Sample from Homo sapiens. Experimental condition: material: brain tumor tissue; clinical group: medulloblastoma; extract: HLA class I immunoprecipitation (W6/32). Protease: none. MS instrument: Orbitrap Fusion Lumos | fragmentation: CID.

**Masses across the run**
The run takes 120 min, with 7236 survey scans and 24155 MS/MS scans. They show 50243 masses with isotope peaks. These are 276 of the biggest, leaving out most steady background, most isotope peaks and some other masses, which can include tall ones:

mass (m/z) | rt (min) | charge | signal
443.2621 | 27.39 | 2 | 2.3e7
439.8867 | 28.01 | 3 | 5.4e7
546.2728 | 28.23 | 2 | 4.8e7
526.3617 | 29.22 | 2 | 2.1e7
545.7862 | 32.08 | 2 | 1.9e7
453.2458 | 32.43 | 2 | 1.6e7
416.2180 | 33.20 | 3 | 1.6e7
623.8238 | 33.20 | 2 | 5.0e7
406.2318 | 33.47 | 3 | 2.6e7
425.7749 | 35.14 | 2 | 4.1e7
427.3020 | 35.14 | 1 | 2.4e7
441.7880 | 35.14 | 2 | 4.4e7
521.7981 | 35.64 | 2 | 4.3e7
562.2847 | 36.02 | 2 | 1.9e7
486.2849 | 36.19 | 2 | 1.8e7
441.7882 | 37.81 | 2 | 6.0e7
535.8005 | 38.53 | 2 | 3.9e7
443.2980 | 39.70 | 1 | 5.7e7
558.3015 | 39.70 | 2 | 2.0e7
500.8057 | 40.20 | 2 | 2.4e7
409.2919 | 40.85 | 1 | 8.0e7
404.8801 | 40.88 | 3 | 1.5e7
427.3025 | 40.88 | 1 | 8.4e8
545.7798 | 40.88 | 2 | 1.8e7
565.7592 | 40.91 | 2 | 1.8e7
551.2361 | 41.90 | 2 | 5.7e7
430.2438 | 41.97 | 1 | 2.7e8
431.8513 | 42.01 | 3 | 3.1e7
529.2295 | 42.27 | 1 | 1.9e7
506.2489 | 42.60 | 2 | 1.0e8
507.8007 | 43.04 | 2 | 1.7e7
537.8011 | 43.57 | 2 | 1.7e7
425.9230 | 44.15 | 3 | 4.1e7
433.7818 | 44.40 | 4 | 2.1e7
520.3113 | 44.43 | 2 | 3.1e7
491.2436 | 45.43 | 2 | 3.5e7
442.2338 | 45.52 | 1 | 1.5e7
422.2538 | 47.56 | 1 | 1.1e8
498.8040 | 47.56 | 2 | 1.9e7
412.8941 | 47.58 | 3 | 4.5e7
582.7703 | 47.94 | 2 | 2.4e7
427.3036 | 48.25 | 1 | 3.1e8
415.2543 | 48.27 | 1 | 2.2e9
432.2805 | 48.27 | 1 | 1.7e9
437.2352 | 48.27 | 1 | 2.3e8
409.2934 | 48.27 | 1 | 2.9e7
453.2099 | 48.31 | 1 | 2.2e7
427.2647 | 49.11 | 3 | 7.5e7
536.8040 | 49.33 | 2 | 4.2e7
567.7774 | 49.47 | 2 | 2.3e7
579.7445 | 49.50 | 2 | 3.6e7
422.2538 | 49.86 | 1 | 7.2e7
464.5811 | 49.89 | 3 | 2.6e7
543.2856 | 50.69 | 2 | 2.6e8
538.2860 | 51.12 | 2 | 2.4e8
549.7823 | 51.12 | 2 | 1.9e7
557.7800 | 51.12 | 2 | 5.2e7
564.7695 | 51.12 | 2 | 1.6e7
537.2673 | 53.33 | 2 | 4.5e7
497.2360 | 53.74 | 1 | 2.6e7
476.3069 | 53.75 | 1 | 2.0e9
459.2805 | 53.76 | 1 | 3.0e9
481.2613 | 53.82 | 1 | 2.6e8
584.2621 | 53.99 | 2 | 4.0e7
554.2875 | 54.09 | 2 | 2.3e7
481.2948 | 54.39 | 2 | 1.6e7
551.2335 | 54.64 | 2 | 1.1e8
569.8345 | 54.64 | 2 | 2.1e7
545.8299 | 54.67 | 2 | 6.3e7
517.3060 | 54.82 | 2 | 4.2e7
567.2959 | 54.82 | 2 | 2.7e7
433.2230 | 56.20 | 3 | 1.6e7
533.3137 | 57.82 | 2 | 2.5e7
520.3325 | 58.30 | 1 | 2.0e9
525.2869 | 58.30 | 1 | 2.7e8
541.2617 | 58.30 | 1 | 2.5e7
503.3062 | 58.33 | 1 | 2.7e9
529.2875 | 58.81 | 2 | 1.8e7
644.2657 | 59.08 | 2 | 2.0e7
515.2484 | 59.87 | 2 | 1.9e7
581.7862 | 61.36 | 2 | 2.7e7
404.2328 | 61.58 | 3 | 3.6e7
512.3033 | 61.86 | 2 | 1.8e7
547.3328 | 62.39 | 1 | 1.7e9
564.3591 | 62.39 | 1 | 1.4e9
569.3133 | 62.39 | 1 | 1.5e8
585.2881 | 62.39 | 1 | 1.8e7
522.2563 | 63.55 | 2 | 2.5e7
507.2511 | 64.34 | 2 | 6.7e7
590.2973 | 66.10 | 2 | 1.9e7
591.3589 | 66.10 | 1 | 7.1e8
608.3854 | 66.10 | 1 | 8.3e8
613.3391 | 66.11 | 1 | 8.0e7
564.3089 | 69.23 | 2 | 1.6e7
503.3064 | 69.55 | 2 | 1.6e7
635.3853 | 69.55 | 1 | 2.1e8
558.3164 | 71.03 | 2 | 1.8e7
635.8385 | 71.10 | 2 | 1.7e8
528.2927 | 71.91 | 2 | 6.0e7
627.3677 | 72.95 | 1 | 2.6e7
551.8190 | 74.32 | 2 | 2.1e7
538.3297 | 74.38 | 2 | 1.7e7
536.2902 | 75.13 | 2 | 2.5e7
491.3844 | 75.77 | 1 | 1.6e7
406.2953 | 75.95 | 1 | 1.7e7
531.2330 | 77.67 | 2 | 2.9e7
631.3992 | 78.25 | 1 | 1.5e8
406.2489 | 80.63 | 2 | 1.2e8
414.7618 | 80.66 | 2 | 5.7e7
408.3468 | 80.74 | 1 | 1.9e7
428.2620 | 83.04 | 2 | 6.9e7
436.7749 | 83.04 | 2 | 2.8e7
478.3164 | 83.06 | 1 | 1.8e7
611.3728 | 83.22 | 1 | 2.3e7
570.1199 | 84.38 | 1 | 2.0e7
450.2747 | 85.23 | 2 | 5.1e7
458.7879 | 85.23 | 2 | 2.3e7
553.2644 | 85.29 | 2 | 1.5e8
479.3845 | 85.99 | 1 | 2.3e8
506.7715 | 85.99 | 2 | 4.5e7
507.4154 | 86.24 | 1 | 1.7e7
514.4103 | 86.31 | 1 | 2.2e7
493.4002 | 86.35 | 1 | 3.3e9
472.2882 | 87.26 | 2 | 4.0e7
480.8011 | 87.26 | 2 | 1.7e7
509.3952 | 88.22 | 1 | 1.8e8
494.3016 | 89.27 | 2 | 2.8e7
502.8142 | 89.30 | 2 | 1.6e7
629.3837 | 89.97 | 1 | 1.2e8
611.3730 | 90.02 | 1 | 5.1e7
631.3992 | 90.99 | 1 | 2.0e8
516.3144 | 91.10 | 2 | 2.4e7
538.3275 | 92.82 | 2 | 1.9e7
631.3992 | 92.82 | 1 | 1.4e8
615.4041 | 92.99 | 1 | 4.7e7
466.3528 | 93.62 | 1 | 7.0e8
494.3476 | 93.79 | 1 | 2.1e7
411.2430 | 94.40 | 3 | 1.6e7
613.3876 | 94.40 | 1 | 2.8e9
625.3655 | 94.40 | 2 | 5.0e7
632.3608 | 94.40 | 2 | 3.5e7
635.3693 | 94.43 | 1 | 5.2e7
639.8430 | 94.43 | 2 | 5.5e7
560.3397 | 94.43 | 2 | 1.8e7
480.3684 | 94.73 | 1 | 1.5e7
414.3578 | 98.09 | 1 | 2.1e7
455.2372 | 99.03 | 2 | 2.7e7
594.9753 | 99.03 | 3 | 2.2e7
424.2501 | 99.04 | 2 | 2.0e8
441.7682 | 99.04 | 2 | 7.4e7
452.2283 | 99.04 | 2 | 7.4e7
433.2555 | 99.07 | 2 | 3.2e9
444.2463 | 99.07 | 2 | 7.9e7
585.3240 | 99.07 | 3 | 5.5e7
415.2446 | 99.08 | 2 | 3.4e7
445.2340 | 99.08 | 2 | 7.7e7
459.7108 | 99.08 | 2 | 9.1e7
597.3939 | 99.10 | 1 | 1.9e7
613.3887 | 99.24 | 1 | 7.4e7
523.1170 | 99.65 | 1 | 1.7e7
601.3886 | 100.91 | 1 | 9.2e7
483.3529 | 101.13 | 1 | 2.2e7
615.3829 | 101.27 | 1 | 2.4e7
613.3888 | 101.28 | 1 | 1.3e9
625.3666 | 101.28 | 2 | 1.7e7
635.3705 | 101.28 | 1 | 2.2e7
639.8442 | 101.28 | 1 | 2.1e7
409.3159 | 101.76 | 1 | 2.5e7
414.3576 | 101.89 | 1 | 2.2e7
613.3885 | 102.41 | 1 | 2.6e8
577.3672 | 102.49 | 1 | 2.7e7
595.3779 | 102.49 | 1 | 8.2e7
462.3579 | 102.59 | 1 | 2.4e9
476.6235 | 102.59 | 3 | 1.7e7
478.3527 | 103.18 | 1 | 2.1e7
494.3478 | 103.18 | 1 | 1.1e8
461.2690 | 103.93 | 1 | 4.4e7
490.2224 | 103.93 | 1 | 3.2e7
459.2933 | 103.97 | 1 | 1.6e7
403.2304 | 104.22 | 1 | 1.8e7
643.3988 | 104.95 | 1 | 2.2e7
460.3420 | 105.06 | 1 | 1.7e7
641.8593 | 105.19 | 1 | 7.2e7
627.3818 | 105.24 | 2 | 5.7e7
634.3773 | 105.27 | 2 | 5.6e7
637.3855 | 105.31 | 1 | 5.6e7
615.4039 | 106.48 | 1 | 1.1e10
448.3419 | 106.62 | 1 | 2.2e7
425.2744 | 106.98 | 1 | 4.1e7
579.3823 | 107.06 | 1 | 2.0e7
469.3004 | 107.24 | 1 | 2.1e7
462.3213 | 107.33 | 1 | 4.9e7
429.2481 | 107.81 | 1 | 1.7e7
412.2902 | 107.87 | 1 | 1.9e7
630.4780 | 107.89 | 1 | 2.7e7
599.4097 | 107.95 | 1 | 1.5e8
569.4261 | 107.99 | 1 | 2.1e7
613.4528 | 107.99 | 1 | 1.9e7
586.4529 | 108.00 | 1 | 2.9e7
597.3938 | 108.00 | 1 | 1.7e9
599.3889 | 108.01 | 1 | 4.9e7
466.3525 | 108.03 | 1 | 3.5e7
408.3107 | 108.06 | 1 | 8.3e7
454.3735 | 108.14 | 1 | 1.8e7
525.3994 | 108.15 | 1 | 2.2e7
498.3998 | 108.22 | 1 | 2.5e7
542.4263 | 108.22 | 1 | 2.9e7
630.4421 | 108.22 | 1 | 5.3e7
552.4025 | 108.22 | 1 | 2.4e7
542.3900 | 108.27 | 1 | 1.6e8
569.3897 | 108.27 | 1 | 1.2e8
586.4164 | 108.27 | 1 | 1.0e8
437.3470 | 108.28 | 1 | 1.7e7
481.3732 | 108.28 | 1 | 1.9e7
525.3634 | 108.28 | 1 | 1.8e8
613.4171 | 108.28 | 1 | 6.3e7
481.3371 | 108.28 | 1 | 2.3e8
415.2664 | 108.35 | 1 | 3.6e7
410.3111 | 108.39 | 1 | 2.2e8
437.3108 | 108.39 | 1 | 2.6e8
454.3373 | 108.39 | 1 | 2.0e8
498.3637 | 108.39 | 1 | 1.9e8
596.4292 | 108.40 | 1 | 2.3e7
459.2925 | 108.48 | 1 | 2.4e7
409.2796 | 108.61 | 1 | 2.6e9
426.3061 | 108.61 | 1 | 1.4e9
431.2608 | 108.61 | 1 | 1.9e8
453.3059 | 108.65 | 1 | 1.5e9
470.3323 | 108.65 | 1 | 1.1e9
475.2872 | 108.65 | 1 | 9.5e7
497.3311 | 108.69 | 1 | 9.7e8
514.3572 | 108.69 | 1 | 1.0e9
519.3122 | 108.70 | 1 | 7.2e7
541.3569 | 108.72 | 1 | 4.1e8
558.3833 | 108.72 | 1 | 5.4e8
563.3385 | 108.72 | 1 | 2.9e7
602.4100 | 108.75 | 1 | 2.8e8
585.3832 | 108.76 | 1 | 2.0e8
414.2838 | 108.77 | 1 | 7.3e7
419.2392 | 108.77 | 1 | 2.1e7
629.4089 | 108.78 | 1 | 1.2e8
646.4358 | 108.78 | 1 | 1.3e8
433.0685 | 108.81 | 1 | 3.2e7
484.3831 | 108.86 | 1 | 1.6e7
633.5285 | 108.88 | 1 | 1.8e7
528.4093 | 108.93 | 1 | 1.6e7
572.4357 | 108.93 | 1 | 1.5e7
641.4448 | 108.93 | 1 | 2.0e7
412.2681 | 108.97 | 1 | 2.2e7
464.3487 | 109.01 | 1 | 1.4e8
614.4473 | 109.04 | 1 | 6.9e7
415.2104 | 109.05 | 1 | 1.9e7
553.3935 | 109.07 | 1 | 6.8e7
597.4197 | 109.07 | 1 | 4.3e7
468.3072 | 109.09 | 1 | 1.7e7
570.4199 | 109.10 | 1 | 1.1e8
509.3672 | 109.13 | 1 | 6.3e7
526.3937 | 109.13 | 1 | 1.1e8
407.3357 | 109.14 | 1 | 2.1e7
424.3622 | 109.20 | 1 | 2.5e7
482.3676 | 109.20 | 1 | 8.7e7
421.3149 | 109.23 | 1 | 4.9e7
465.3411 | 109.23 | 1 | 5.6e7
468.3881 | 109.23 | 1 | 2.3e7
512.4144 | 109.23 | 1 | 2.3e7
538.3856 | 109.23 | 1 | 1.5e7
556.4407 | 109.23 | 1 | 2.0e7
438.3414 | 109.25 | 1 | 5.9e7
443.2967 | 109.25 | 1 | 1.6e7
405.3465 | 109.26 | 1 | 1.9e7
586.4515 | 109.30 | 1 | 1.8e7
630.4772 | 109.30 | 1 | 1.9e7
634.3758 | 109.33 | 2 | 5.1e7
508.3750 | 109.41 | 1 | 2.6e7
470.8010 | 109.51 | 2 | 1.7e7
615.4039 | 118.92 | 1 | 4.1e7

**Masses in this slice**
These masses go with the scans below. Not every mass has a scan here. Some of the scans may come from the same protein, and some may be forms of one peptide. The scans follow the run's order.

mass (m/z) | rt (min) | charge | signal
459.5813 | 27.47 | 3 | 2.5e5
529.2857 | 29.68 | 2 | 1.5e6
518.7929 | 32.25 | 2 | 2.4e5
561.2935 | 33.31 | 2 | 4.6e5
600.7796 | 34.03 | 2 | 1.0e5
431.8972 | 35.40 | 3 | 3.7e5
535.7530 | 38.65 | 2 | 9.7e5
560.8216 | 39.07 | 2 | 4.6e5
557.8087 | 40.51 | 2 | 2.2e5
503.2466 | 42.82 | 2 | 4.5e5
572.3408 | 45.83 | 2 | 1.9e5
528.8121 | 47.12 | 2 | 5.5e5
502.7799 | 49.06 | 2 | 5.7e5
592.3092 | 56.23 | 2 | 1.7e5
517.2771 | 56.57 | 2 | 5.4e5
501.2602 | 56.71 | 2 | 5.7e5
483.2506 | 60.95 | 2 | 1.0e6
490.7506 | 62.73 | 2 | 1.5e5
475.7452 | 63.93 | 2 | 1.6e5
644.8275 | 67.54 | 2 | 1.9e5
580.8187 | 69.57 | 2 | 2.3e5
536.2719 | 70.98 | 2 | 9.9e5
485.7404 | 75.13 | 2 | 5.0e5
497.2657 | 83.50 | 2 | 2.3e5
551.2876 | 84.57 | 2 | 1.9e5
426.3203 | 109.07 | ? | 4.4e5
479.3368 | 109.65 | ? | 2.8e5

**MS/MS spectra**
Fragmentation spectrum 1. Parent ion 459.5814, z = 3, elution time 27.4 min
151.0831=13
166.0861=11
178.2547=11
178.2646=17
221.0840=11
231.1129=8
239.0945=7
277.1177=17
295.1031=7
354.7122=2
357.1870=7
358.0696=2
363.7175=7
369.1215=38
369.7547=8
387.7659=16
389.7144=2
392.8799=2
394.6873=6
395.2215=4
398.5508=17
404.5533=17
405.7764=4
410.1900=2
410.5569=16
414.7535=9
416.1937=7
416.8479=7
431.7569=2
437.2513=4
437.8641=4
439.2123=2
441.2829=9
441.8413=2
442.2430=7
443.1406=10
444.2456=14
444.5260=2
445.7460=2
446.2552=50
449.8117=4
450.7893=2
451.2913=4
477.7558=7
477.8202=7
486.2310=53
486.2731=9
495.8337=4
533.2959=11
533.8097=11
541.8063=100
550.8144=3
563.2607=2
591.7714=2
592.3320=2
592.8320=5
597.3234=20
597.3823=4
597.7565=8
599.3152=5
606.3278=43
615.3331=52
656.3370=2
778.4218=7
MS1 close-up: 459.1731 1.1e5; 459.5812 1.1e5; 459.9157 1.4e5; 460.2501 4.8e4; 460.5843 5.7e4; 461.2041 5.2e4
Fragment matches: 166.0861: y1 +F, 778.4218: y7, 389.7144: y7^2, 446.2552: y8^2 +L, 357.1870: b3 +REA, 486.2310: b4 +E, 599.3152: b5 +L, 656.3370: b6 +G, 442.2430: b8^2 +AR, 477.7558: b9^2 +A, 541.8063: b10^2 +K, 606.3278: b11^2 +E, 277.1177: y2-H2O, 437.2513: y8-H2O^2, 533.2959: b10-NH3^2, 597.3234: b11-H2O^2
Peptide matches:
  REAELGARAKEF	99%

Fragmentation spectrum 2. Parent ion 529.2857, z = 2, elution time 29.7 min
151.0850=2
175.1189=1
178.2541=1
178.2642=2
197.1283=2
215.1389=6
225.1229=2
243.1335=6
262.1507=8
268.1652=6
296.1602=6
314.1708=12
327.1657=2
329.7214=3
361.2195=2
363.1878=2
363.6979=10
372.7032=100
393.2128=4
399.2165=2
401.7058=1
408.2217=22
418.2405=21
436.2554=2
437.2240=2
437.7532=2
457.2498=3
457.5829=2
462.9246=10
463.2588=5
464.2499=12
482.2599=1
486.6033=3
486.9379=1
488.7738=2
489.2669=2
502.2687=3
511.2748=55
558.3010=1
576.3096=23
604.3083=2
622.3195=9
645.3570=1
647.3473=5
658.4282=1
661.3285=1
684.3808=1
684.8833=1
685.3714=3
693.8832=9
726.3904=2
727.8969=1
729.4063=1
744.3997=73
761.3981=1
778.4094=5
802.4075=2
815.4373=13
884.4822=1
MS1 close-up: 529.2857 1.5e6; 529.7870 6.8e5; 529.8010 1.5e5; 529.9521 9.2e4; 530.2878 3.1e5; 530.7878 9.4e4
Fragment matches: 175.1189: y1 +R, 262.1507: y2 +S, 361.2195: y3 +V, 418.2405: y4 +G, 576.3096: y6 +GT, 647.3473: y7 +A, 744.3997: y8 +P, 372.7032: y8^2, 815.4373: y9 +A, 408.2217: y9^2, 243.1335: b2 +EL, 314.1708: b3 +A, 482.2599: b5 +PA, 558.3010: y6-H2O, 726.3904: y8-H2O, 363.6979: y8-H2O^2, 399.2165: y9-H2O^2, 225.1229: b2-H2O, 296.1602: b3-H2O, 393.2128: b4-H2O, 464.2499: b5-H2O, 622.3195: b7-H2O, 778.4094: b9-H2O, 215.1389: a2, 327.1657: int(PAGT)
Peptide matches:
  ELAPAGTGVSR	99%

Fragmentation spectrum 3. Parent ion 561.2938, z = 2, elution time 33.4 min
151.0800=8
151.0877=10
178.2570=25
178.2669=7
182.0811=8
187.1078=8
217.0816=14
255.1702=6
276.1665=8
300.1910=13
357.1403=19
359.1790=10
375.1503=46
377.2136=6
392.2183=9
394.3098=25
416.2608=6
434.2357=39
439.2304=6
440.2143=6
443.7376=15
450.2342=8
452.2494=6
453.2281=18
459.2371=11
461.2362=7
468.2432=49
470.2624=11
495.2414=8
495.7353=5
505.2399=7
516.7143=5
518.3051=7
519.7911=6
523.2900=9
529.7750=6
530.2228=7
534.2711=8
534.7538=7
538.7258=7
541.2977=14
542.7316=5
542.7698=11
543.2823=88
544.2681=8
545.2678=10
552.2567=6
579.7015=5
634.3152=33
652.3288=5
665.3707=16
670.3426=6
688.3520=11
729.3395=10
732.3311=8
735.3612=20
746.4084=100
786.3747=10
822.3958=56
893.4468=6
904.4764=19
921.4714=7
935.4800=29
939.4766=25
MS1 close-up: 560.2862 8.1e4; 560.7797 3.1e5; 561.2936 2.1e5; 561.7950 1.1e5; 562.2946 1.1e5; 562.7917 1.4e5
Fragment matches: 276.1665: y2 +TR, 377.2136: y3 +T, 434.2357: y4 +G, 634.3152: y6 +AE, 735.3612: y7 +T, 822.3958: y8 +S, 935.4800: y9 +I, 468.2432: y9^2, 187.1078: b2 +SV, 300.1910: b3 +I, 688.3520: b7, 545.2678: y5-H2O, 359.1790: y7-H2O^2, 459.2371: y9-H2O^2, 470.2624: b5-H2O, 541.2977: b6-H2O, 670.3426: b7-H2O
Peptide matches:
  SVISTAEGTTR	99%
Probably co-isolated: SEGTPEKPLY (2+, m/z 560.78): 182.0811: y1, 217.0816: b2, 375.1503: b4, 392.2183: y3, 729.3395: b7, 746.4084: y6, 904.4764: y8, 939.4766: b9

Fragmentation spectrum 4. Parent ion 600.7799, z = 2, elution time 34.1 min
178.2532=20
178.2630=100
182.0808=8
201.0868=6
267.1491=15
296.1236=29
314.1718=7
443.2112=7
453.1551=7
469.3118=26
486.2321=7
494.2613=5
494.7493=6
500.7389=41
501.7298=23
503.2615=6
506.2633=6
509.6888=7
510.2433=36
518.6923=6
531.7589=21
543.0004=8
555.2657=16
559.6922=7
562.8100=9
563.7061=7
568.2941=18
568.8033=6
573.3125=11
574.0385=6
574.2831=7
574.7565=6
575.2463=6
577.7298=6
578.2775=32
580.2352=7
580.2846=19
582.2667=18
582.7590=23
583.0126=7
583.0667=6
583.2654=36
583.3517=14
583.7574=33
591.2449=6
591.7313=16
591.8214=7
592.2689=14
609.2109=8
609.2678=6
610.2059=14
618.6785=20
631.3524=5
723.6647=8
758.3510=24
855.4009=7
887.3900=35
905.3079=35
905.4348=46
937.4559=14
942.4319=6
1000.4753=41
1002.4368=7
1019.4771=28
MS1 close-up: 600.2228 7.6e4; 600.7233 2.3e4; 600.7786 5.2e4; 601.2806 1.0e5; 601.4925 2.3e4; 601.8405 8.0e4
Fragment matches: 182.0808: y1 +Y, 296.1236: y2 +N, 758.3510: y6, 887.3900: y7 +E, 1000.4753: y8 +I, 500.7389: y8^2, 201.0868: b2 +AE, 314.1718: b3 +I, 443.2112: b4 +E, 905.4348: b8, 1019.4771: b9 +N, 510.2433: b9^2, 501.7298: b9-NH3^2, 592.2689: precursor-NH3^2
Peptide matches:
  AEIENKGYNY	99%

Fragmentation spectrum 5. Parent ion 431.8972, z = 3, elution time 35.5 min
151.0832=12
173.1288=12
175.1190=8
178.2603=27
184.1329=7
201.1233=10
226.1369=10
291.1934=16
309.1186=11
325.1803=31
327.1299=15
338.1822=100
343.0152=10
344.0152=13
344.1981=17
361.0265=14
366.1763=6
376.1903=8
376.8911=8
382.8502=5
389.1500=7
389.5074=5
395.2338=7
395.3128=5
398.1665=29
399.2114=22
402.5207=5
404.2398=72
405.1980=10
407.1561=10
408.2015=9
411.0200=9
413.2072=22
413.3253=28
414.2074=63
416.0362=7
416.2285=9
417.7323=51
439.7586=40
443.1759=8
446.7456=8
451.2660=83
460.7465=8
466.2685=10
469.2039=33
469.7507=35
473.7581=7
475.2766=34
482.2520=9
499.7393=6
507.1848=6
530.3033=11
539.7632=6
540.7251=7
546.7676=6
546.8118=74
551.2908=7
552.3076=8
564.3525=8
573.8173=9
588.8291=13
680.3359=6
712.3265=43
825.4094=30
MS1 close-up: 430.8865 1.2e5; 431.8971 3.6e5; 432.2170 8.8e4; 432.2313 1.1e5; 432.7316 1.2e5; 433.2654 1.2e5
Fragment matches: 175.1190: y1 +R, 338.1822: y2 +Y, 451.2660: y3 +L, 226.1369: y3^2, 564.3525: y4 +L, 404.2398: y6^2 +KD, 439.7586: y7^2 +A, 475.2766: y8^2 +A, 395.2338: y6-H2O^2, 466.2685: y8-H2O^2, 530.3033: y9-H2O^2, 573.8173: y10-H2O^2, 327.1299: b3-H2O, 398.1665: b4-H2O, 469.2039: b5-H2O, 712.3265: b7-H2O, 825.4094: b8-H2O, 413.2072: b8-H2O^2, 469.7507: b9-H2O^2
Peptide matches:
  ESQAAKDLLYR	99%

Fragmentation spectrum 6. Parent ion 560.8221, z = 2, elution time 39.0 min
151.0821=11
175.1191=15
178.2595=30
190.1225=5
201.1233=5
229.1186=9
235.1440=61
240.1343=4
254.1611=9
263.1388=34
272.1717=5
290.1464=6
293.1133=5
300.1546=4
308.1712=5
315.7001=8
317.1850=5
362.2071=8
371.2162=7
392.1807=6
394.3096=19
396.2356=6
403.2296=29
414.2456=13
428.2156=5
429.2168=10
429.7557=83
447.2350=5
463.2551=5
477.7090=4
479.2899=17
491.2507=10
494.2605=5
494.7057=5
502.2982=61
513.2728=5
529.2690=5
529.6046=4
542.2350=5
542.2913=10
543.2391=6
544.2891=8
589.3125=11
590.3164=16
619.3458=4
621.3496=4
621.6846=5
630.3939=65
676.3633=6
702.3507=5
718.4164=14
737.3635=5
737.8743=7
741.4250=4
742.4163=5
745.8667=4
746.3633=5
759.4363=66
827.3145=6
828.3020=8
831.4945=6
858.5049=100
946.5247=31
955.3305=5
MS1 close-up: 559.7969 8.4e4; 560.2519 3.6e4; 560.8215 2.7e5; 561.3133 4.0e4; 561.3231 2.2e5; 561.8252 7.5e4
Fragment matches: 175.1191: y1 +R, 290.1464: y2 +D, 403.2296: y3 +L, 502.2982: y4 +V, 630.3939: y5 +K, 315.7001: y5^2, 759.4363: y6 +E, 858.5049: y7 +V, 429.7557: y7^2, 479.2899: y8^2 +V, 263.1388: b2 +YV, 362.2071: b3 +V, 491.2507: b4 +E, 619.3458: b5 +K, 718.4164: b6 +V, 831.4945: b7 +L, 946.5247: b8 +D, 741.4250: y6-H2O, 742.4163: y6-NH3, 371.2162: y6-H2O^2, 235.1440: a2, 463.2551: a4, 201.1233: int(VE-CO), 229.1186: int(VE)
Peptide matches:
  YVVEKVLDR	99%

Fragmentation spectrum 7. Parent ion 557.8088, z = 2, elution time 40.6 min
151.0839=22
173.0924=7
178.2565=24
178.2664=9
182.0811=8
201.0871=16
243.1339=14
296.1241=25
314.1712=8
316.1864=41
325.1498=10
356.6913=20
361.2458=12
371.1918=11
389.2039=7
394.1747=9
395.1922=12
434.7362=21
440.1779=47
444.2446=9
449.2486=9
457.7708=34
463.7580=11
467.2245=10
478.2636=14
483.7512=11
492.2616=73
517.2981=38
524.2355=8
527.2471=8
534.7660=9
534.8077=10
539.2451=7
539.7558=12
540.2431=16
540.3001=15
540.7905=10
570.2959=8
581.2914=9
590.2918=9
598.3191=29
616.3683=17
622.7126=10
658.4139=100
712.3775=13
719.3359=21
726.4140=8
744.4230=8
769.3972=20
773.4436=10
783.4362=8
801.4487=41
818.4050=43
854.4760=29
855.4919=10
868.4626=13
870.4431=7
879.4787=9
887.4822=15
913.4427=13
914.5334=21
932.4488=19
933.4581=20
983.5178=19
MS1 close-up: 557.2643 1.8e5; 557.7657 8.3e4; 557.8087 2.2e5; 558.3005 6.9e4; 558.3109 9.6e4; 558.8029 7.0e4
Fragment matches: 389.2039: y3 +QEL, 517.2981: y4 +K, 616.3683: y5 +V, 744.4230: y6 +Q, 801.4487: y7 +G, 914.5334: y8 +I, 457.7708: y8^2, 201.0871: b2 +AE, 314.1712: b3 +I, 371.1918: b4 +G, 598.3191: b6 +QV, 726.4140: b7 +K, 854.4760: b8 +Q, 983.5178: b9 +E, 492.2616: b9^2, 243.1339: y2-H2O, 783.4362: y7-H2O, 581.2914: b6-NH3, 483.7512: b9-NH3^2, 173.0924: a2
Peptide matches:
  AEIGQVKQEL	99%
Probably co-isolated: AEKNFEVNY (2+, m/z 557.26): 182.0811: y1, 296.1241: y2, 395.1922: y3, 524.2355: y4, 590.2918: b5, 719.3359: b6, 818.4050: b7, 913.4427: y7, 932.4488: b8

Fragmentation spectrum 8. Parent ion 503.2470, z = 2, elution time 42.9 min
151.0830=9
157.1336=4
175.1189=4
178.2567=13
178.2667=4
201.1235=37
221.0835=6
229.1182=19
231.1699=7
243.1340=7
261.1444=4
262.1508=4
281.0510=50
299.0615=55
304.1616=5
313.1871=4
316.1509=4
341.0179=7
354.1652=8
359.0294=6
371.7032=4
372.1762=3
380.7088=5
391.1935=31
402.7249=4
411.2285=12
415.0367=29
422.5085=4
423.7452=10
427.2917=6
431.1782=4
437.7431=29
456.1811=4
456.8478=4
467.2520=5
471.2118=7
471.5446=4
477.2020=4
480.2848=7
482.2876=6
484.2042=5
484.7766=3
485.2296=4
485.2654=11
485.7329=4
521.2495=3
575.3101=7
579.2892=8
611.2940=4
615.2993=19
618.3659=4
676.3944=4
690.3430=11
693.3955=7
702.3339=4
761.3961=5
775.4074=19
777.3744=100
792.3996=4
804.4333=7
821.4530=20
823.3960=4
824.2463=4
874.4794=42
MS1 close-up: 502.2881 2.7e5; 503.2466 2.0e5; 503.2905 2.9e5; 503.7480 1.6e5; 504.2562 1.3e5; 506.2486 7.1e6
Fragment matches: 175.1189: y1 +R, 304.1616: y2 +E, 391.1935: y3 +S, 575.3101: y5 +AL, 690.3430: y6 +D, 777.3744: y7 +S, 229.1182: b2 +DI, 316.1509: b3 +S, 431.1782: b4 +D, 615.2993: b6 +AL, 702.3339: b7 +S, 484.2042: b5-H2O, 201.1235: a2
Peptide matches:
  DISDALSER	99%

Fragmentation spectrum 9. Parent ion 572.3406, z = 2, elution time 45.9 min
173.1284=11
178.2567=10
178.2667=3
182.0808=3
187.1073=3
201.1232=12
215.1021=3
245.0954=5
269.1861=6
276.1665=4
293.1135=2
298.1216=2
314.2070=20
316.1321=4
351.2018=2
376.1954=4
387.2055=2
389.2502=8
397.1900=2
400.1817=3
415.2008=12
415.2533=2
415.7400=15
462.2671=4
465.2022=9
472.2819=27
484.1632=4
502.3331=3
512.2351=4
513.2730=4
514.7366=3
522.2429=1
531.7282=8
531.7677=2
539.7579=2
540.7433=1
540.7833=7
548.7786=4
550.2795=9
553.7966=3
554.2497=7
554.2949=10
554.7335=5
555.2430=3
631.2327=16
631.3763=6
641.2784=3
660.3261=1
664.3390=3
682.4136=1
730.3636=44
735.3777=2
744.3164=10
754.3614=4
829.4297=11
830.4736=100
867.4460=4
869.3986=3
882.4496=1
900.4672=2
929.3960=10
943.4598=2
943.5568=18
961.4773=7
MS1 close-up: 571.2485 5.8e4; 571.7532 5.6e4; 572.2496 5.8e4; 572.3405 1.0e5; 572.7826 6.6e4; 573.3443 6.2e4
Fragment matches: 462.2671: y4, 830.4736: y8, 415.7400: y8^2, 943.5568: y9 +I, 472.2819: y9^2, 201.1232: b2 +TV, 314.2070: b3 +I, 682.4136: b7, 173.1284: a2
Peptide matches:
  TVIPATVVTSR	70%

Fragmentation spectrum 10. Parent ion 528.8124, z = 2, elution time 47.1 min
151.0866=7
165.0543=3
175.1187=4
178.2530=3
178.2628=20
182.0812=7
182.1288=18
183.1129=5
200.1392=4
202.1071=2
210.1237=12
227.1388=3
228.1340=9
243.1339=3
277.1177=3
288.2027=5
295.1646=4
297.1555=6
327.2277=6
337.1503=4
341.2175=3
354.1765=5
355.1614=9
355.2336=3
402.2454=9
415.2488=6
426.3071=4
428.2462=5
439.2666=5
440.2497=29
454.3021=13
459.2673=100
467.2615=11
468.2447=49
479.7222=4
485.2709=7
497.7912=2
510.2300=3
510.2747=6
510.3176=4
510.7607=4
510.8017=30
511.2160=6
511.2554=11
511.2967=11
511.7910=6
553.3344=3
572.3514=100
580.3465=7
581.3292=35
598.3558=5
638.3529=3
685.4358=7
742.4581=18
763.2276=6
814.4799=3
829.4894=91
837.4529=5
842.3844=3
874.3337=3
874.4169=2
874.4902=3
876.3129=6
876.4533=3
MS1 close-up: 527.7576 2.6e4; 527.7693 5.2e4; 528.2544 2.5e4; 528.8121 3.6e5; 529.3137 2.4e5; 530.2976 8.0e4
Fragment matches: 175.1187: y1 +R, 288.2027: y2 +L, 402.2454: y3 +N, 459.2673: y4 +G, 572.3514: y5 +I, 685.4358: y6 +I, 742.4581: y7 +G, 829.4894: y8 +S, 415.2488: y8^2, 228.1340: b2 +QV, 485.2709: b5 +SGI, 598.3558: b6 +I, 210.1237: b2-H2O, 297.1555: b3-H2O, 354.1765: b4-H2O, 355.1614: b4-NH3, 467.2615: b5-H2O, 468.2447: b5-NH3, 580.3465: b6-H2O, 581.3292: b6-NH3, 638.3529: b7-NH3, 200.1392: a2, 341.2175: int(GIIG)
Peptide matches:
  QVSGIIGNLR	99%

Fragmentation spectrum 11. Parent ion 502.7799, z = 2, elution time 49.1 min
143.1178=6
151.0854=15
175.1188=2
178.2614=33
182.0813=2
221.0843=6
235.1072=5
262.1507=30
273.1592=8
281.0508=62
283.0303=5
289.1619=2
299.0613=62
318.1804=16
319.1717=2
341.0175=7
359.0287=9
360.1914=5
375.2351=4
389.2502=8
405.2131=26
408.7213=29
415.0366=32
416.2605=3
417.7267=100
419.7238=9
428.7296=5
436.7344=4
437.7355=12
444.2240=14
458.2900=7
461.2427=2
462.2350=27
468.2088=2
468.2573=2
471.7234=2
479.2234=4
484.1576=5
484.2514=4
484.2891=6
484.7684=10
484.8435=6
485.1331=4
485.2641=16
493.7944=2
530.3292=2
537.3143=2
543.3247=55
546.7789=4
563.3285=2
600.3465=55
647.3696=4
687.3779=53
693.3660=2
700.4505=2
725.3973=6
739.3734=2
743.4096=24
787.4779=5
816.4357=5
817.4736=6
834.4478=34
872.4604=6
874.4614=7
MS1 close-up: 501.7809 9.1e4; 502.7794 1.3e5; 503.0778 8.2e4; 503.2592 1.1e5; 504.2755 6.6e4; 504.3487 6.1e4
Fragment matches: 175.1188: y1 +R, 262.1507: y2 +S, 375.2351: y3 +I, 543.3247: y5 +PA, 600.3465: y6 +G, 687.3779: y7 +S, 834.4478: y8 +F, 417.7267: y8^2, 318.1804: b3 +GIF, 405.2131: b4 +S, 462.2350: b5 +G, 743.4096: b8 +PAI, 816.4357: y8-H2O, 408.7213: y8-H2O^2, 444.2240: b5-H2O, 725.3973: b8-H2O, 143.1178: a2, 235.1072: int(FS)
Peptide matches:
  GIFSGPAISR	99%

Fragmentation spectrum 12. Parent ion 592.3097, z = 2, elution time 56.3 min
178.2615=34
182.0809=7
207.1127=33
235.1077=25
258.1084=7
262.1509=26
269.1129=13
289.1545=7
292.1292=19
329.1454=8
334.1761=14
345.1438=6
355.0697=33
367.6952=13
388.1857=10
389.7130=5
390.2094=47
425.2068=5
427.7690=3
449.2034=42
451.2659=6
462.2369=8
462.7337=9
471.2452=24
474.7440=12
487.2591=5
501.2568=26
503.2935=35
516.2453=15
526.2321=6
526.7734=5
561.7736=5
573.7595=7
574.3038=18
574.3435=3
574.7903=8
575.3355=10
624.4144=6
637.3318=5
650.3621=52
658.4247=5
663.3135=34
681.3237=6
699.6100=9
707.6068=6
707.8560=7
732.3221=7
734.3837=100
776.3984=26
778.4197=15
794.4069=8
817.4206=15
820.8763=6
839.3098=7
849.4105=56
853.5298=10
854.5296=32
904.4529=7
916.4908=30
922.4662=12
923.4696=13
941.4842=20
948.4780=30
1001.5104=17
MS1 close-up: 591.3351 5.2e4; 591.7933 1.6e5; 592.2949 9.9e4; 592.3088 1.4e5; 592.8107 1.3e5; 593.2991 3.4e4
Fragment matches: 262.1509: y2 +SR, 390.2094: y3 +Q, 503.2935: y4 +L, 650.3621: y5 +F, 778.4197: y6 +Q, 389.7130: y6^2, 941.4842: y7 +Y, 471.2452: y7^2, 681.3237: b5, 794.4069: b6 +L, 922.4662: b7 +Q, 923.4696: y7-H2O, 462.2369: y7-H2O^2, 462.7337: y7-NH3^2, 388.1857: b3-H2O, 516.2453: b4-H2O, 663.3135: b5-H2O, 776.3984: b6-H2O, 904.4529: b7-H2O
Peptide matches:
  EIYQFLQSR	99%
Probably co-isolated: SFVDPGERLY (2+, m/z 591.79): 182.0809: y1, 235.1077: b2, 334.1761: b3, 449.2034: b4, 451.2659: y3, 637.3318: y5, 732.3221: b7, 734.3837: y6, 849.4105: y7, 948.4780: y8, 1001.5104: b9

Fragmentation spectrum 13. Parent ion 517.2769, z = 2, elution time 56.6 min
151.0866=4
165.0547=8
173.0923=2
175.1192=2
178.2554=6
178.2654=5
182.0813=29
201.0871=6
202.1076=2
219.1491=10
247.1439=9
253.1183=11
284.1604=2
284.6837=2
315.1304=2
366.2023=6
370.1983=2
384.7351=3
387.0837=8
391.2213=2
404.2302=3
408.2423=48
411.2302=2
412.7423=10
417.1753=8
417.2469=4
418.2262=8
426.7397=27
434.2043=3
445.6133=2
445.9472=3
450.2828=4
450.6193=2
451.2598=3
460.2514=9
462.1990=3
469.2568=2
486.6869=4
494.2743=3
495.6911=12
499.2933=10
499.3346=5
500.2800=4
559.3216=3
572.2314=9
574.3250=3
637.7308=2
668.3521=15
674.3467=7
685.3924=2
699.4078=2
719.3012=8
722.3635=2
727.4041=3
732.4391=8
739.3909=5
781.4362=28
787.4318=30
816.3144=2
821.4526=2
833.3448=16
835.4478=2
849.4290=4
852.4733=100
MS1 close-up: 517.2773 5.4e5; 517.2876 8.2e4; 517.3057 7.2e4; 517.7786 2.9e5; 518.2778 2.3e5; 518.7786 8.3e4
Fragment matches: 182.0813: y1 +Y, 253.1183: y2 +A, 366.2023: y3 +L, 849.4290: y7, 469.2568: b4, 668.3521: b6 +AQ, 781.4362: b7 +L, 391.2213: b7^2, 852.4733: b8 +A, 426.7397: b8^2, 835.4478: b8-NH3, 418.2262: b8-NH3^2
Peptide matches:
  ALFHAQLAY	99%

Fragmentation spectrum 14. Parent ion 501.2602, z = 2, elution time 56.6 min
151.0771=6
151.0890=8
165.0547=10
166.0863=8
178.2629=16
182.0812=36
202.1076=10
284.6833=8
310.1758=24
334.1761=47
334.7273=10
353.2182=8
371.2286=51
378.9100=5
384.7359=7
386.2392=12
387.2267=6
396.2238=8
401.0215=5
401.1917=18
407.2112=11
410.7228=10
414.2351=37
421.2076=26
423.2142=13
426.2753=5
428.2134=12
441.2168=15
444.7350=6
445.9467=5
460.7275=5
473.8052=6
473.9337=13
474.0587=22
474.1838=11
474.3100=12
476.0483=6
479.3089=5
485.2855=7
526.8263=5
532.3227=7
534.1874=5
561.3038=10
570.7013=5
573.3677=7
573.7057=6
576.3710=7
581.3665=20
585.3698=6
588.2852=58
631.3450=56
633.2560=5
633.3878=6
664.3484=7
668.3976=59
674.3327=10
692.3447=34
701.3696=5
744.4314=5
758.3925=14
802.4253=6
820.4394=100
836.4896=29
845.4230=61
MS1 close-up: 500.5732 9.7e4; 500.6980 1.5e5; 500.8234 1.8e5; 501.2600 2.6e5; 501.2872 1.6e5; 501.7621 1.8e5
Fragment matches: 182.0812: y1 +Y, 310.1758: y2 +K, 441.2168: y3 +M, 588.2852: y4 +F, 701.3696: y5 +I, 758.3925: y6 +G, 845.4230: y7 +S, 423.2142: y7^2, 414.2351: b5, 561.3038: b6 +F, 692.3447: b7 +M, 820.4394: b8 +K, 410.7228: b8^2, 396.2238: b5-H2O, 674.3327: b7-H2O, 802.4253: b8-H2O, 386.2392: a5, 664.3484: a7, 407.2112: int(FMK)
Peptide matches:
  GVSGIFMKY	99%
Probably co-isolated: KELPLSPAF (2+, m/z 501.29): 166.0863: y1, 334.1761: y3, 371.2286: b3, 421.2076: y4, 581.3665: b5, 631.3450: y6, 668.3976: b6, 744.4314: y7, 836.4896: b8

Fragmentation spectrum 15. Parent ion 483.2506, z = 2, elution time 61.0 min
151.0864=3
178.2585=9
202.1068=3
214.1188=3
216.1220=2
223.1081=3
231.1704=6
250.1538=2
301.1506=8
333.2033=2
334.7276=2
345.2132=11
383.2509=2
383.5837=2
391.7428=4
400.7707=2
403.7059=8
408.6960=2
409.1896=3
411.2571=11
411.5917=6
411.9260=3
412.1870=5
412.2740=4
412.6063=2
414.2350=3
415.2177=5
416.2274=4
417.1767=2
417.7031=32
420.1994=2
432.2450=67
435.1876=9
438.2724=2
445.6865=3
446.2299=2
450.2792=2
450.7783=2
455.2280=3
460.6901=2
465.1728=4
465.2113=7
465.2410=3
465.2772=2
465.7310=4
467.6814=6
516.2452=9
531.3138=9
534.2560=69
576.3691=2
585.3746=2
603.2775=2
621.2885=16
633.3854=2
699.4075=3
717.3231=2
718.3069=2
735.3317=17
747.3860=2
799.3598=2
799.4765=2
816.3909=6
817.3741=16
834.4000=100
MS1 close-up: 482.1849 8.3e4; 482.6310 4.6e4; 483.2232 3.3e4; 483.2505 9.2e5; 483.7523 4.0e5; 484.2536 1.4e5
Fragment matches: 231.1704: y2 +VL, 345.2132: y3 +N, 432.2450: y4 +S, 531.3138: y5 +V, 747.3860: y7 +SE, 435.1876: b4, 534.2560: b5 +V, 621.2885: b6 +S, 735.3317: b7 +N, 834.4000: b8 +V, 414.2350: y4-H2O, 415.2177: y4-NH3, 417.1767: b4-H2O, 516.2452: b5-H2O, 603.2775: b6-H2O, 717.3231: b7-H2O, 718.3069: b7-NH3, 816.3909: b8-H2O, 817.3741: b8-NH3, 214.1188: int(NV), 301.1506: int(VSN)
Peptide matches:
  FASEVSNVL	99%

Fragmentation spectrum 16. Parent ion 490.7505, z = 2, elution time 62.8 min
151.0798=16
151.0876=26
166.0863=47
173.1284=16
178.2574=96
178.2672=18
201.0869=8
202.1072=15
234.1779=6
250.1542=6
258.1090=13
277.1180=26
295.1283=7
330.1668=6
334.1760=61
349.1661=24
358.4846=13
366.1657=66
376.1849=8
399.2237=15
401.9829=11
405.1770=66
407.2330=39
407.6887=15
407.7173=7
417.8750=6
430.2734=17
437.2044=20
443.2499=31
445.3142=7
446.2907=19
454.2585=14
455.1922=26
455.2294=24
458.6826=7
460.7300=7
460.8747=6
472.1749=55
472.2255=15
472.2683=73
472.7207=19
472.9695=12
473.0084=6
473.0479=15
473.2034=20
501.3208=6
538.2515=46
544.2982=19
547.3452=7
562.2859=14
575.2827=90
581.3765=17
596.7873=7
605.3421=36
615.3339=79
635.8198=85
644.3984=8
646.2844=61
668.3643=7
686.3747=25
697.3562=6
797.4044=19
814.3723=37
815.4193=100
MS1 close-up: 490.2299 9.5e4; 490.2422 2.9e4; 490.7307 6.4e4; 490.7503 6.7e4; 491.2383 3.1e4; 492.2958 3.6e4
Fragment matches: 166.0863: y1 +F, 295.1283: y2 +E, 366.1657: y3 +A, 437.2044: y4 +A, 538.2515: y5 +T, 330.1668: b3 +TEV, 443.2499: b4 +I, 544.2982: b5 +T, 615.3339: b6 +A, 686.3747: b7 +A, 815.4193: b8 +E, 277.1180: y2-H2O, 668.3643: b7-H2O, 797.4044: b8-H2O
Peptide matches:
  TEVITAAEF	99%
Probably co-isolated: QEFPGSPAF (2+, m/z 490.23): 258.1090: b2, 334.1760: y3, 405.1770: b3, 575.2827: y6, 646.2844: b6, 814.3723: b8

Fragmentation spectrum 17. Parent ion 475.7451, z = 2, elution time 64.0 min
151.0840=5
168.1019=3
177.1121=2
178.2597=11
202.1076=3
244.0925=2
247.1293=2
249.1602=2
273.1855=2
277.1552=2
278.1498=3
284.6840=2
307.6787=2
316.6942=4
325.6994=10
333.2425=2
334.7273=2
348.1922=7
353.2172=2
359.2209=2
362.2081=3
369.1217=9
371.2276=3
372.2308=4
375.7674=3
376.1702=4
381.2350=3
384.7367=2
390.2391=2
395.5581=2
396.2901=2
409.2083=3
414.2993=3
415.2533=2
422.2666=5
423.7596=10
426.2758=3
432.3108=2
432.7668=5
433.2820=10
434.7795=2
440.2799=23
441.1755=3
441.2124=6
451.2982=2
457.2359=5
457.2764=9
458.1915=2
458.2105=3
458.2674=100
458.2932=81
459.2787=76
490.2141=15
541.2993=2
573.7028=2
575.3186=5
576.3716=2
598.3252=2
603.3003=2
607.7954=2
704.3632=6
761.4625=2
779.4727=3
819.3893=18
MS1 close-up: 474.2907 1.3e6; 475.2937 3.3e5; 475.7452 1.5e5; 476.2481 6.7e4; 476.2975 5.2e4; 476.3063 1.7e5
Fragment matches: 247.1293: y2 +DL, 376.1702: y3 +E, 490.2141: y4 +N, 603.3003: y5 +L, 277.1552: b2 +YI, 348.1922: b3 +A, 575.3186: b5 +LN, 704.3632: b6 +E, 819.3893: b7 +D, 249.1602: a2
Peptide matches:
  YIALNEDL	75%
  YLALNEDL	15%

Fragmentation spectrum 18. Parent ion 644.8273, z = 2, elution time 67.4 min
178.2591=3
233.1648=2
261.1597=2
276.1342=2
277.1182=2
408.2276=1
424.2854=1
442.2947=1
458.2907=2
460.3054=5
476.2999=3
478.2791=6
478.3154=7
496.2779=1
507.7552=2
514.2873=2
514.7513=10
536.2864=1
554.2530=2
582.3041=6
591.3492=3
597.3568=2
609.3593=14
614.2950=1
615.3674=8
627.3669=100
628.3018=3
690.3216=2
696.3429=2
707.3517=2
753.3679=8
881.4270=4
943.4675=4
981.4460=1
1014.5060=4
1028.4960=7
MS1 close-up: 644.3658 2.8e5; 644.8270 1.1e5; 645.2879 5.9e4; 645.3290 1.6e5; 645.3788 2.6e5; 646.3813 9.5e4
Fragment matches: 582.3041: y4, 696.3429: y5 +N, 753.3679: y6 +G, 881.4270: y7 +Q, 1028.4960: y8 +F, 514.7513: y8^2, 261.1597: b2 +FI, 408.2276: b3 +F, 536.2864: b4 +Q, 707.3517: b6 +GN, 690.3216: b6-NH3, 233.1648: a2
Peptide matches:
  FIFQGNPYFR	99%

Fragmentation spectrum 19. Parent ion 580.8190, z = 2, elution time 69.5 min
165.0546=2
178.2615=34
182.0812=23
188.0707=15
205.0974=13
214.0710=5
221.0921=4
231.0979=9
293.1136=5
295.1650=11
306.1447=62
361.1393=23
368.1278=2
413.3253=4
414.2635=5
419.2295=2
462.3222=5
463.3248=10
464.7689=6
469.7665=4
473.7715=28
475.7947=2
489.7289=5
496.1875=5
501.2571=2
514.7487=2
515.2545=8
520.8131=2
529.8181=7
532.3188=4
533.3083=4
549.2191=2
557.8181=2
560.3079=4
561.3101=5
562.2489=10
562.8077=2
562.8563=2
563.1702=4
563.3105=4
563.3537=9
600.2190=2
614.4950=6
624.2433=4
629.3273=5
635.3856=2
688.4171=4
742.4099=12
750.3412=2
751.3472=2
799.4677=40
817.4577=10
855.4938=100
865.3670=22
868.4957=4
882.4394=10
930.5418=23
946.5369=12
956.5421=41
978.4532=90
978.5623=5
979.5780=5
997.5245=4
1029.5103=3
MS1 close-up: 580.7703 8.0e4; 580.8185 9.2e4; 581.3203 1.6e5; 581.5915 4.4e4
Fragment matches: 205.0974: y1 +W, 306.1447: y2 +T, 419.2295: y3 +I, 532.3188: y4 +L, 688.4171: y5 +R, 817.4577: y6 +E, 930.5418: y7 +I, 231.0979: b2 +TE, 629.3273: b5 +IER, 742.4099: b6 +L, 855.4938: b7 +I, 956.5421: b8 +T, 469.7665: b8-H2O^2
Peptide matches:
  TEIERLITW	99%

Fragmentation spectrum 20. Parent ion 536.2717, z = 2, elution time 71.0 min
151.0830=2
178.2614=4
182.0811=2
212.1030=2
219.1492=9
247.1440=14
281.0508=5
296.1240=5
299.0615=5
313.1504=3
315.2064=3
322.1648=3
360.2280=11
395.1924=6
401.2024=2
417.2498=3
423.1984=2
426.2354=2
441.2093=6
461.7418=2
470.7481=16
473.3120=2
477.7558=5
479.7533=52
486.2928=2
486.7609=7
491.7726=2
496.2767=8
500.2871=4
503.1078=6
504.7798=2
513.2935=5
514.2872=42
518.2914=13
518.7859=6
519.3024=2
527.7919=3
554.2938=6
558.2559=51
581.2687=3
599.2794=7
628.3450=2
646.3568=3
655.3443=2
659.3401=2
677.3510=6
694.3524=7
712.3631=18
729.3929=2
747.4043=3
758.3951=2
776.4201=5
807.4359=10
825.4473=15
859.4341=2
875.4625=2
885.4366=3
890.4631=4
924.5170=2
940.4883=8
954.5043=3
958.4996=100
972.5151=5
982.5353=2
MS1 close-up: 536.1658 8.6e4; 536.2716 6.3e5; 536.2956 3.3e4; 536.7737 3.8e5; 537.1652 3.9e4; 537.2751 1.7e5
Fragment matches: 182.0811: y1 +Y, 296.1240: y2 +N, 395.1924: y3 +V, 558.2559: y4 +Y, 885.4366: y7 +VDI, 401.2024: b4, 514.2872: b5 +I, 677.3510: b6 +Y, 776.4201: b7 +V, 890.4631: b8 +N, 496.2767: b5-H2O, 659.3401: b6-H2O, 486.2928: a5
Peptide matches:
  SVVDIYVNY	99%

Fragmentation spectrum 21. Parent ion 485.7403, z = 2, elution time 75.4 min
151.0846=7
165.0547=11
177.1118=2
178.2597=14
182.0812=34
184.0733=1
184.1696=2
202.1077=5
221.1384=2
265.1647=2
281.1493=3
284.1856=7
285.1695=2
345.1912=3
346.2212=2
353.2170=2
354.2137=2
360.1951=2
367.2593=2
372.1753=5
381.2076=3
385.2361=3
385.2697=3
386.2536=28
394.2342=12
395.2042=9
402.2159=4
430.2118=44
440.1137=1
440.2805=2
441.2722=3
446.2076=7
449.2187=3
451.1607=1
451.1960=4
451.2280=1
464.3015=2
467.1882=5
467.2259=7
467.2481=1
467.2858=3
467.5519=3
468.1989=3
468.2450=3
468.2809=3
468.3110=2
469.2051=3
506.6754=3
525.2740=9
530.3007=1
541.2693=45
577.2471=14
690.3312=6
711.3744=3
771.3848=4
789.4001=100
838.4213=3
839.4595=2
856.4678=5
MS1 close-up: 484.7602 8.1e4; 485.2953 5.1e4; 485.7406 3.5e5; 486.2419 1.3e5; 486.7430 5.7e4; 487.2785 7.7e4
Fragment matches: 182.0812: y1 +Y, 281.1493: y2 +V, 394.2342: y3 +L, 541.2693: y4 +M[+15.9949], 711.3744: y6 +GI, 430.2118: b5, 577.2471: b6 +M[+15.9949], 690.3312: b7 +L, 789.4001: b8 +V, 771.3848: b8-H2O, 402.2159: a5, 360.1951: int(M[+15.9949]LV)
Peptide matches:
  GAMGIM[+15.9949]LVY	65%
  GAM[+15.9949]GIMLVY	30%

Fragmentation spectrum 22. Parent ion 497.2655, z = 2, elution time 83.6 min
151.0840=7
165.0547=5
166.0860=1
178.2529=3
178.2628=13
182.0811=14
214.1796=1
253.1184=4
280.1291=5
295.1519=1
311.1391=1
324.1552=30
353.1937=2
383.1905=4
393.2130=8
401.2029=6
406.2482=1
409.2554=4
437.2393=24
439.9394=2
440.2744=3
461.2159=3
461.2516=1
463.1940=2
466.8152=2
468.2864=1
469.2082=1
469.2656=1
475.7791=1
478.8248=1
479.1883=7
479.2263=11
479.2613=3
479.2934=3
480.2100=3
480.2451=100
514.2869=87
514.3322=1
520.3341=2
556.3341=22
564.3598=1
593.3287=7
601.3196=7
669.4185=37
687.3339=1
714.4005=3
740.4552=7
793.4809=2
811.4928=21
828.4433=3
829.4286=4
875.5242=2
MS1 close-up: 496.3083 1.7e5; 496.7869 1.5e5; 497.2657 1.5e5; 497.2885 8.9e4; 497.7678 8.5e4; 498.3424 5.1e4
Fragment matches: 166.0860: y1 +F, 280.1291: y2 +N, 393.2130: y3 +L, 480.2451: y4 +S, 593.3287: y5 +L, 401.2029: b4, 514.2869: b5 +L, 601.3196: b6 +S, 714.4005: b7 +L, 828.4433: b8 +N, 383.1905: b4-H2O
Peptide matches:
  SEALLSLNF	99%
Probably co-isolated: LLTDIIAAY (2+, m/z 496.79): 182.0811: y1, 253.1184: y2, 324.1552: y3, 437.2393: y4, 556.3341: b5, 669.4185: b6, 740.4552: b7, 811.4928: b8

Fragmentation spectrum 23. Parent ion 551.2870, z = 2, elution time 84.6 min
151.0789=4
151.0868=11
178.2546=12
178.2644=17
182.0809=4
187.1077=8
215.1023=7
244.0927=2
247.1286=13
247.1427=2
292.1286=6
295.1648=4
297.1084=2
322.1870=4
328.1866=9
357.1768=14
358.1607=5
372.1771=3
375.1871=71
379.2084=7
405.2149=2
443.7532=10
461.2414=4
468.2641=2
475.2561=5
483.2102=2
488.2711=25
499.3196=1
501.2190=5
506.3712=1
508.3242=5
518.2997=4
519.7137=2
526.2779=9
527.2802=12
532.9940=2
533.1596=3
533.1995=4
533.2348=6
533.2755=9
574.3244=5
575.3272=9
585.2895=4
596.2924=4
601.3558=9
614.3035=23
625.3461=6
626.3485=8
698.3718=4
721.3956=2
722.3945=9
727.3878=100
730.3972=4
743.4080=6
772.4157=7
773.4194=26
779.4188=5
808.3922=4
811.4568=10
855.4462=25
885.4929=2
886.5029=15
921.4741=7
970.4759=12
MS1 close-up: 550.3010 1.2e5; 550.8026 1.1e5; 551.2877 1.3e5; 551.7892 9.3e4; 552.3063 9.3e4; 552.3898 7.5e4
Fragment matches: 247.1286: y2 +DL, 375.1871: y3 +Q, 488.2711: y4 +L, 601.3558: y5 +L, 730.3972: y6 +E, 372.1771: b3 +EEI, 501.2190: b4 +E, 614.3035: b5 +L, 727.3878: b6 +L, 855.4462: b7 +Q, 970.4759: b8 +D, 357.1768: y3-H2O, 358.1607: y3-NH3, 483.2102: b4-H2O, 596.2924: b5-H2O, 244.0927: int(QD)
Peptide matches:
  EEIELLQDL	99%
Probably co-isolated: DVIFVFGFR (2+, m/z 550.30): 215.1023: b2, 322.1870: y2, 328.1866: b3, 379.2084: y3, 475.2561: b4, 526.2779: y4, 574.3244: b5, 625.3461: y5, 721.3956: b6, 772.4157: y6, 885.4929: y7

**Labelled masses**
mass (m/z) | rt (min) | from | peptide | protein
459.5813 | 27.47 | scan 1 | REAELGARAKEF | PABPC1 (or a close relative)
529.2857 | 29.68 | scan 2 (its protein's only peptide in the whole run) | ELAPAGTGVSR | APLP1 (rests on one peptide)
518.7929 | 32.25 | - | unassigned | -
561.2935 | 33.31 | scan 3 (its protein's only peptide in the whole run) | SVISTAEGTTR | CCDC88A (rests on one peptide)
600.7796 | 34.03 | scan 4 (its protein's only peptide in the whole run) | AEIENKGYNY | SLFN5 (rests on one peptide)
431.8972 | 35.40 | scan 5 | ESQAAKDLLYR | SNX6
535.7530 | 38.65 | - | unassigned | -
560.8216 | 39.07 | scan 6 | YVVEKVLDR | CBX1 (or a close relative)
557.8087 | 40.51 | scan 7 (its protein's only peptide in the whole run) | AEIGQVKQEL | ERC1 (rests on one peptide)
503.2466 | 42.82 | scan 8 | DISDALSER | SNX6
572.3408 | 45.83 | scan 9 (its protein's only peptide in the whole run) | TVIPATVVTSR (uncertain) | TOX4, if the peptide is right (rests on one peptide)
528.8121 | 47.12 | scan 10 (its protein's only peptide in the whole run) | QVSGIIGNLR | SNAP25 (rests on one peptide)
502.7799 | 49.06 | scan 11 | GIFSGPAISR | PRPS1 (or a close relative)
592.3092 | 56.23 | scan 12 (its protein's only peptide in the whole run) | EIYQFLQSR | FOXF1 (rests on one peptide)
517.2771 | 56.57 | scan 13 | ALFHAQLAY | PPP2R5A
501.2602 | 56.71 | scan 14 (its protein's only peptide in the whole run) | GVSGIFMKY | ERGIC2 (rests on one peptide)
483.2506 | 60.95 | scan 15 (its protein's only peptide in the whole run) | FASEVSNVL | STAM (rests on one peptide)
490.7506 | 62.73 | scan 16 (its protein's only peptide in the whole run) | TEVITAAEF | PPP2R2A (or a close relative) (rests on one peptide)
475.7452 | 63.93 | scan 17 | YIALNEDL (I or L uncertain) | HLA-B (or a close relative)
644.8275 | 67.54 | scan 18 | FIFQGNPYFR | TSPYL4
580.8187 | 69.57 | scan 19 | TEIERLITW | PI4KA
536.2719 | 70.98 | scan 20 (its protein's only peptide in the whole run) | SVVDIYVNY | ARFGEF1 (rests on one peptide)
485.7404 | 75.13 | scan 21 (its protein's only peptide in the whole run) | GAMGIM[+15.9949]LVY (site uncertain) | RAB8A (or a close relative) (rests on one peptide)
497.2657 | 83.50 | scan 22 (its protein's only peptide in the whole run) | SEALLSLNF | KHNYN (rests on one peptide)
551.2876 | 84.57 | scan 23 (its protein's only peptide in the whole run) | EEIELLQDL | PHF11 (rests on one peptide)
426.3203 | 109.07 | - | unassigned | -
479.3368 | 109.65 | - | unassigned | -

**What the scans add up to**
- Scans 5 and 8: 2 peptides of Sorting nexin-6 (SNX6, Q9UNH7). These scans cover residues 35-43 and 302-312 of its 406 residues.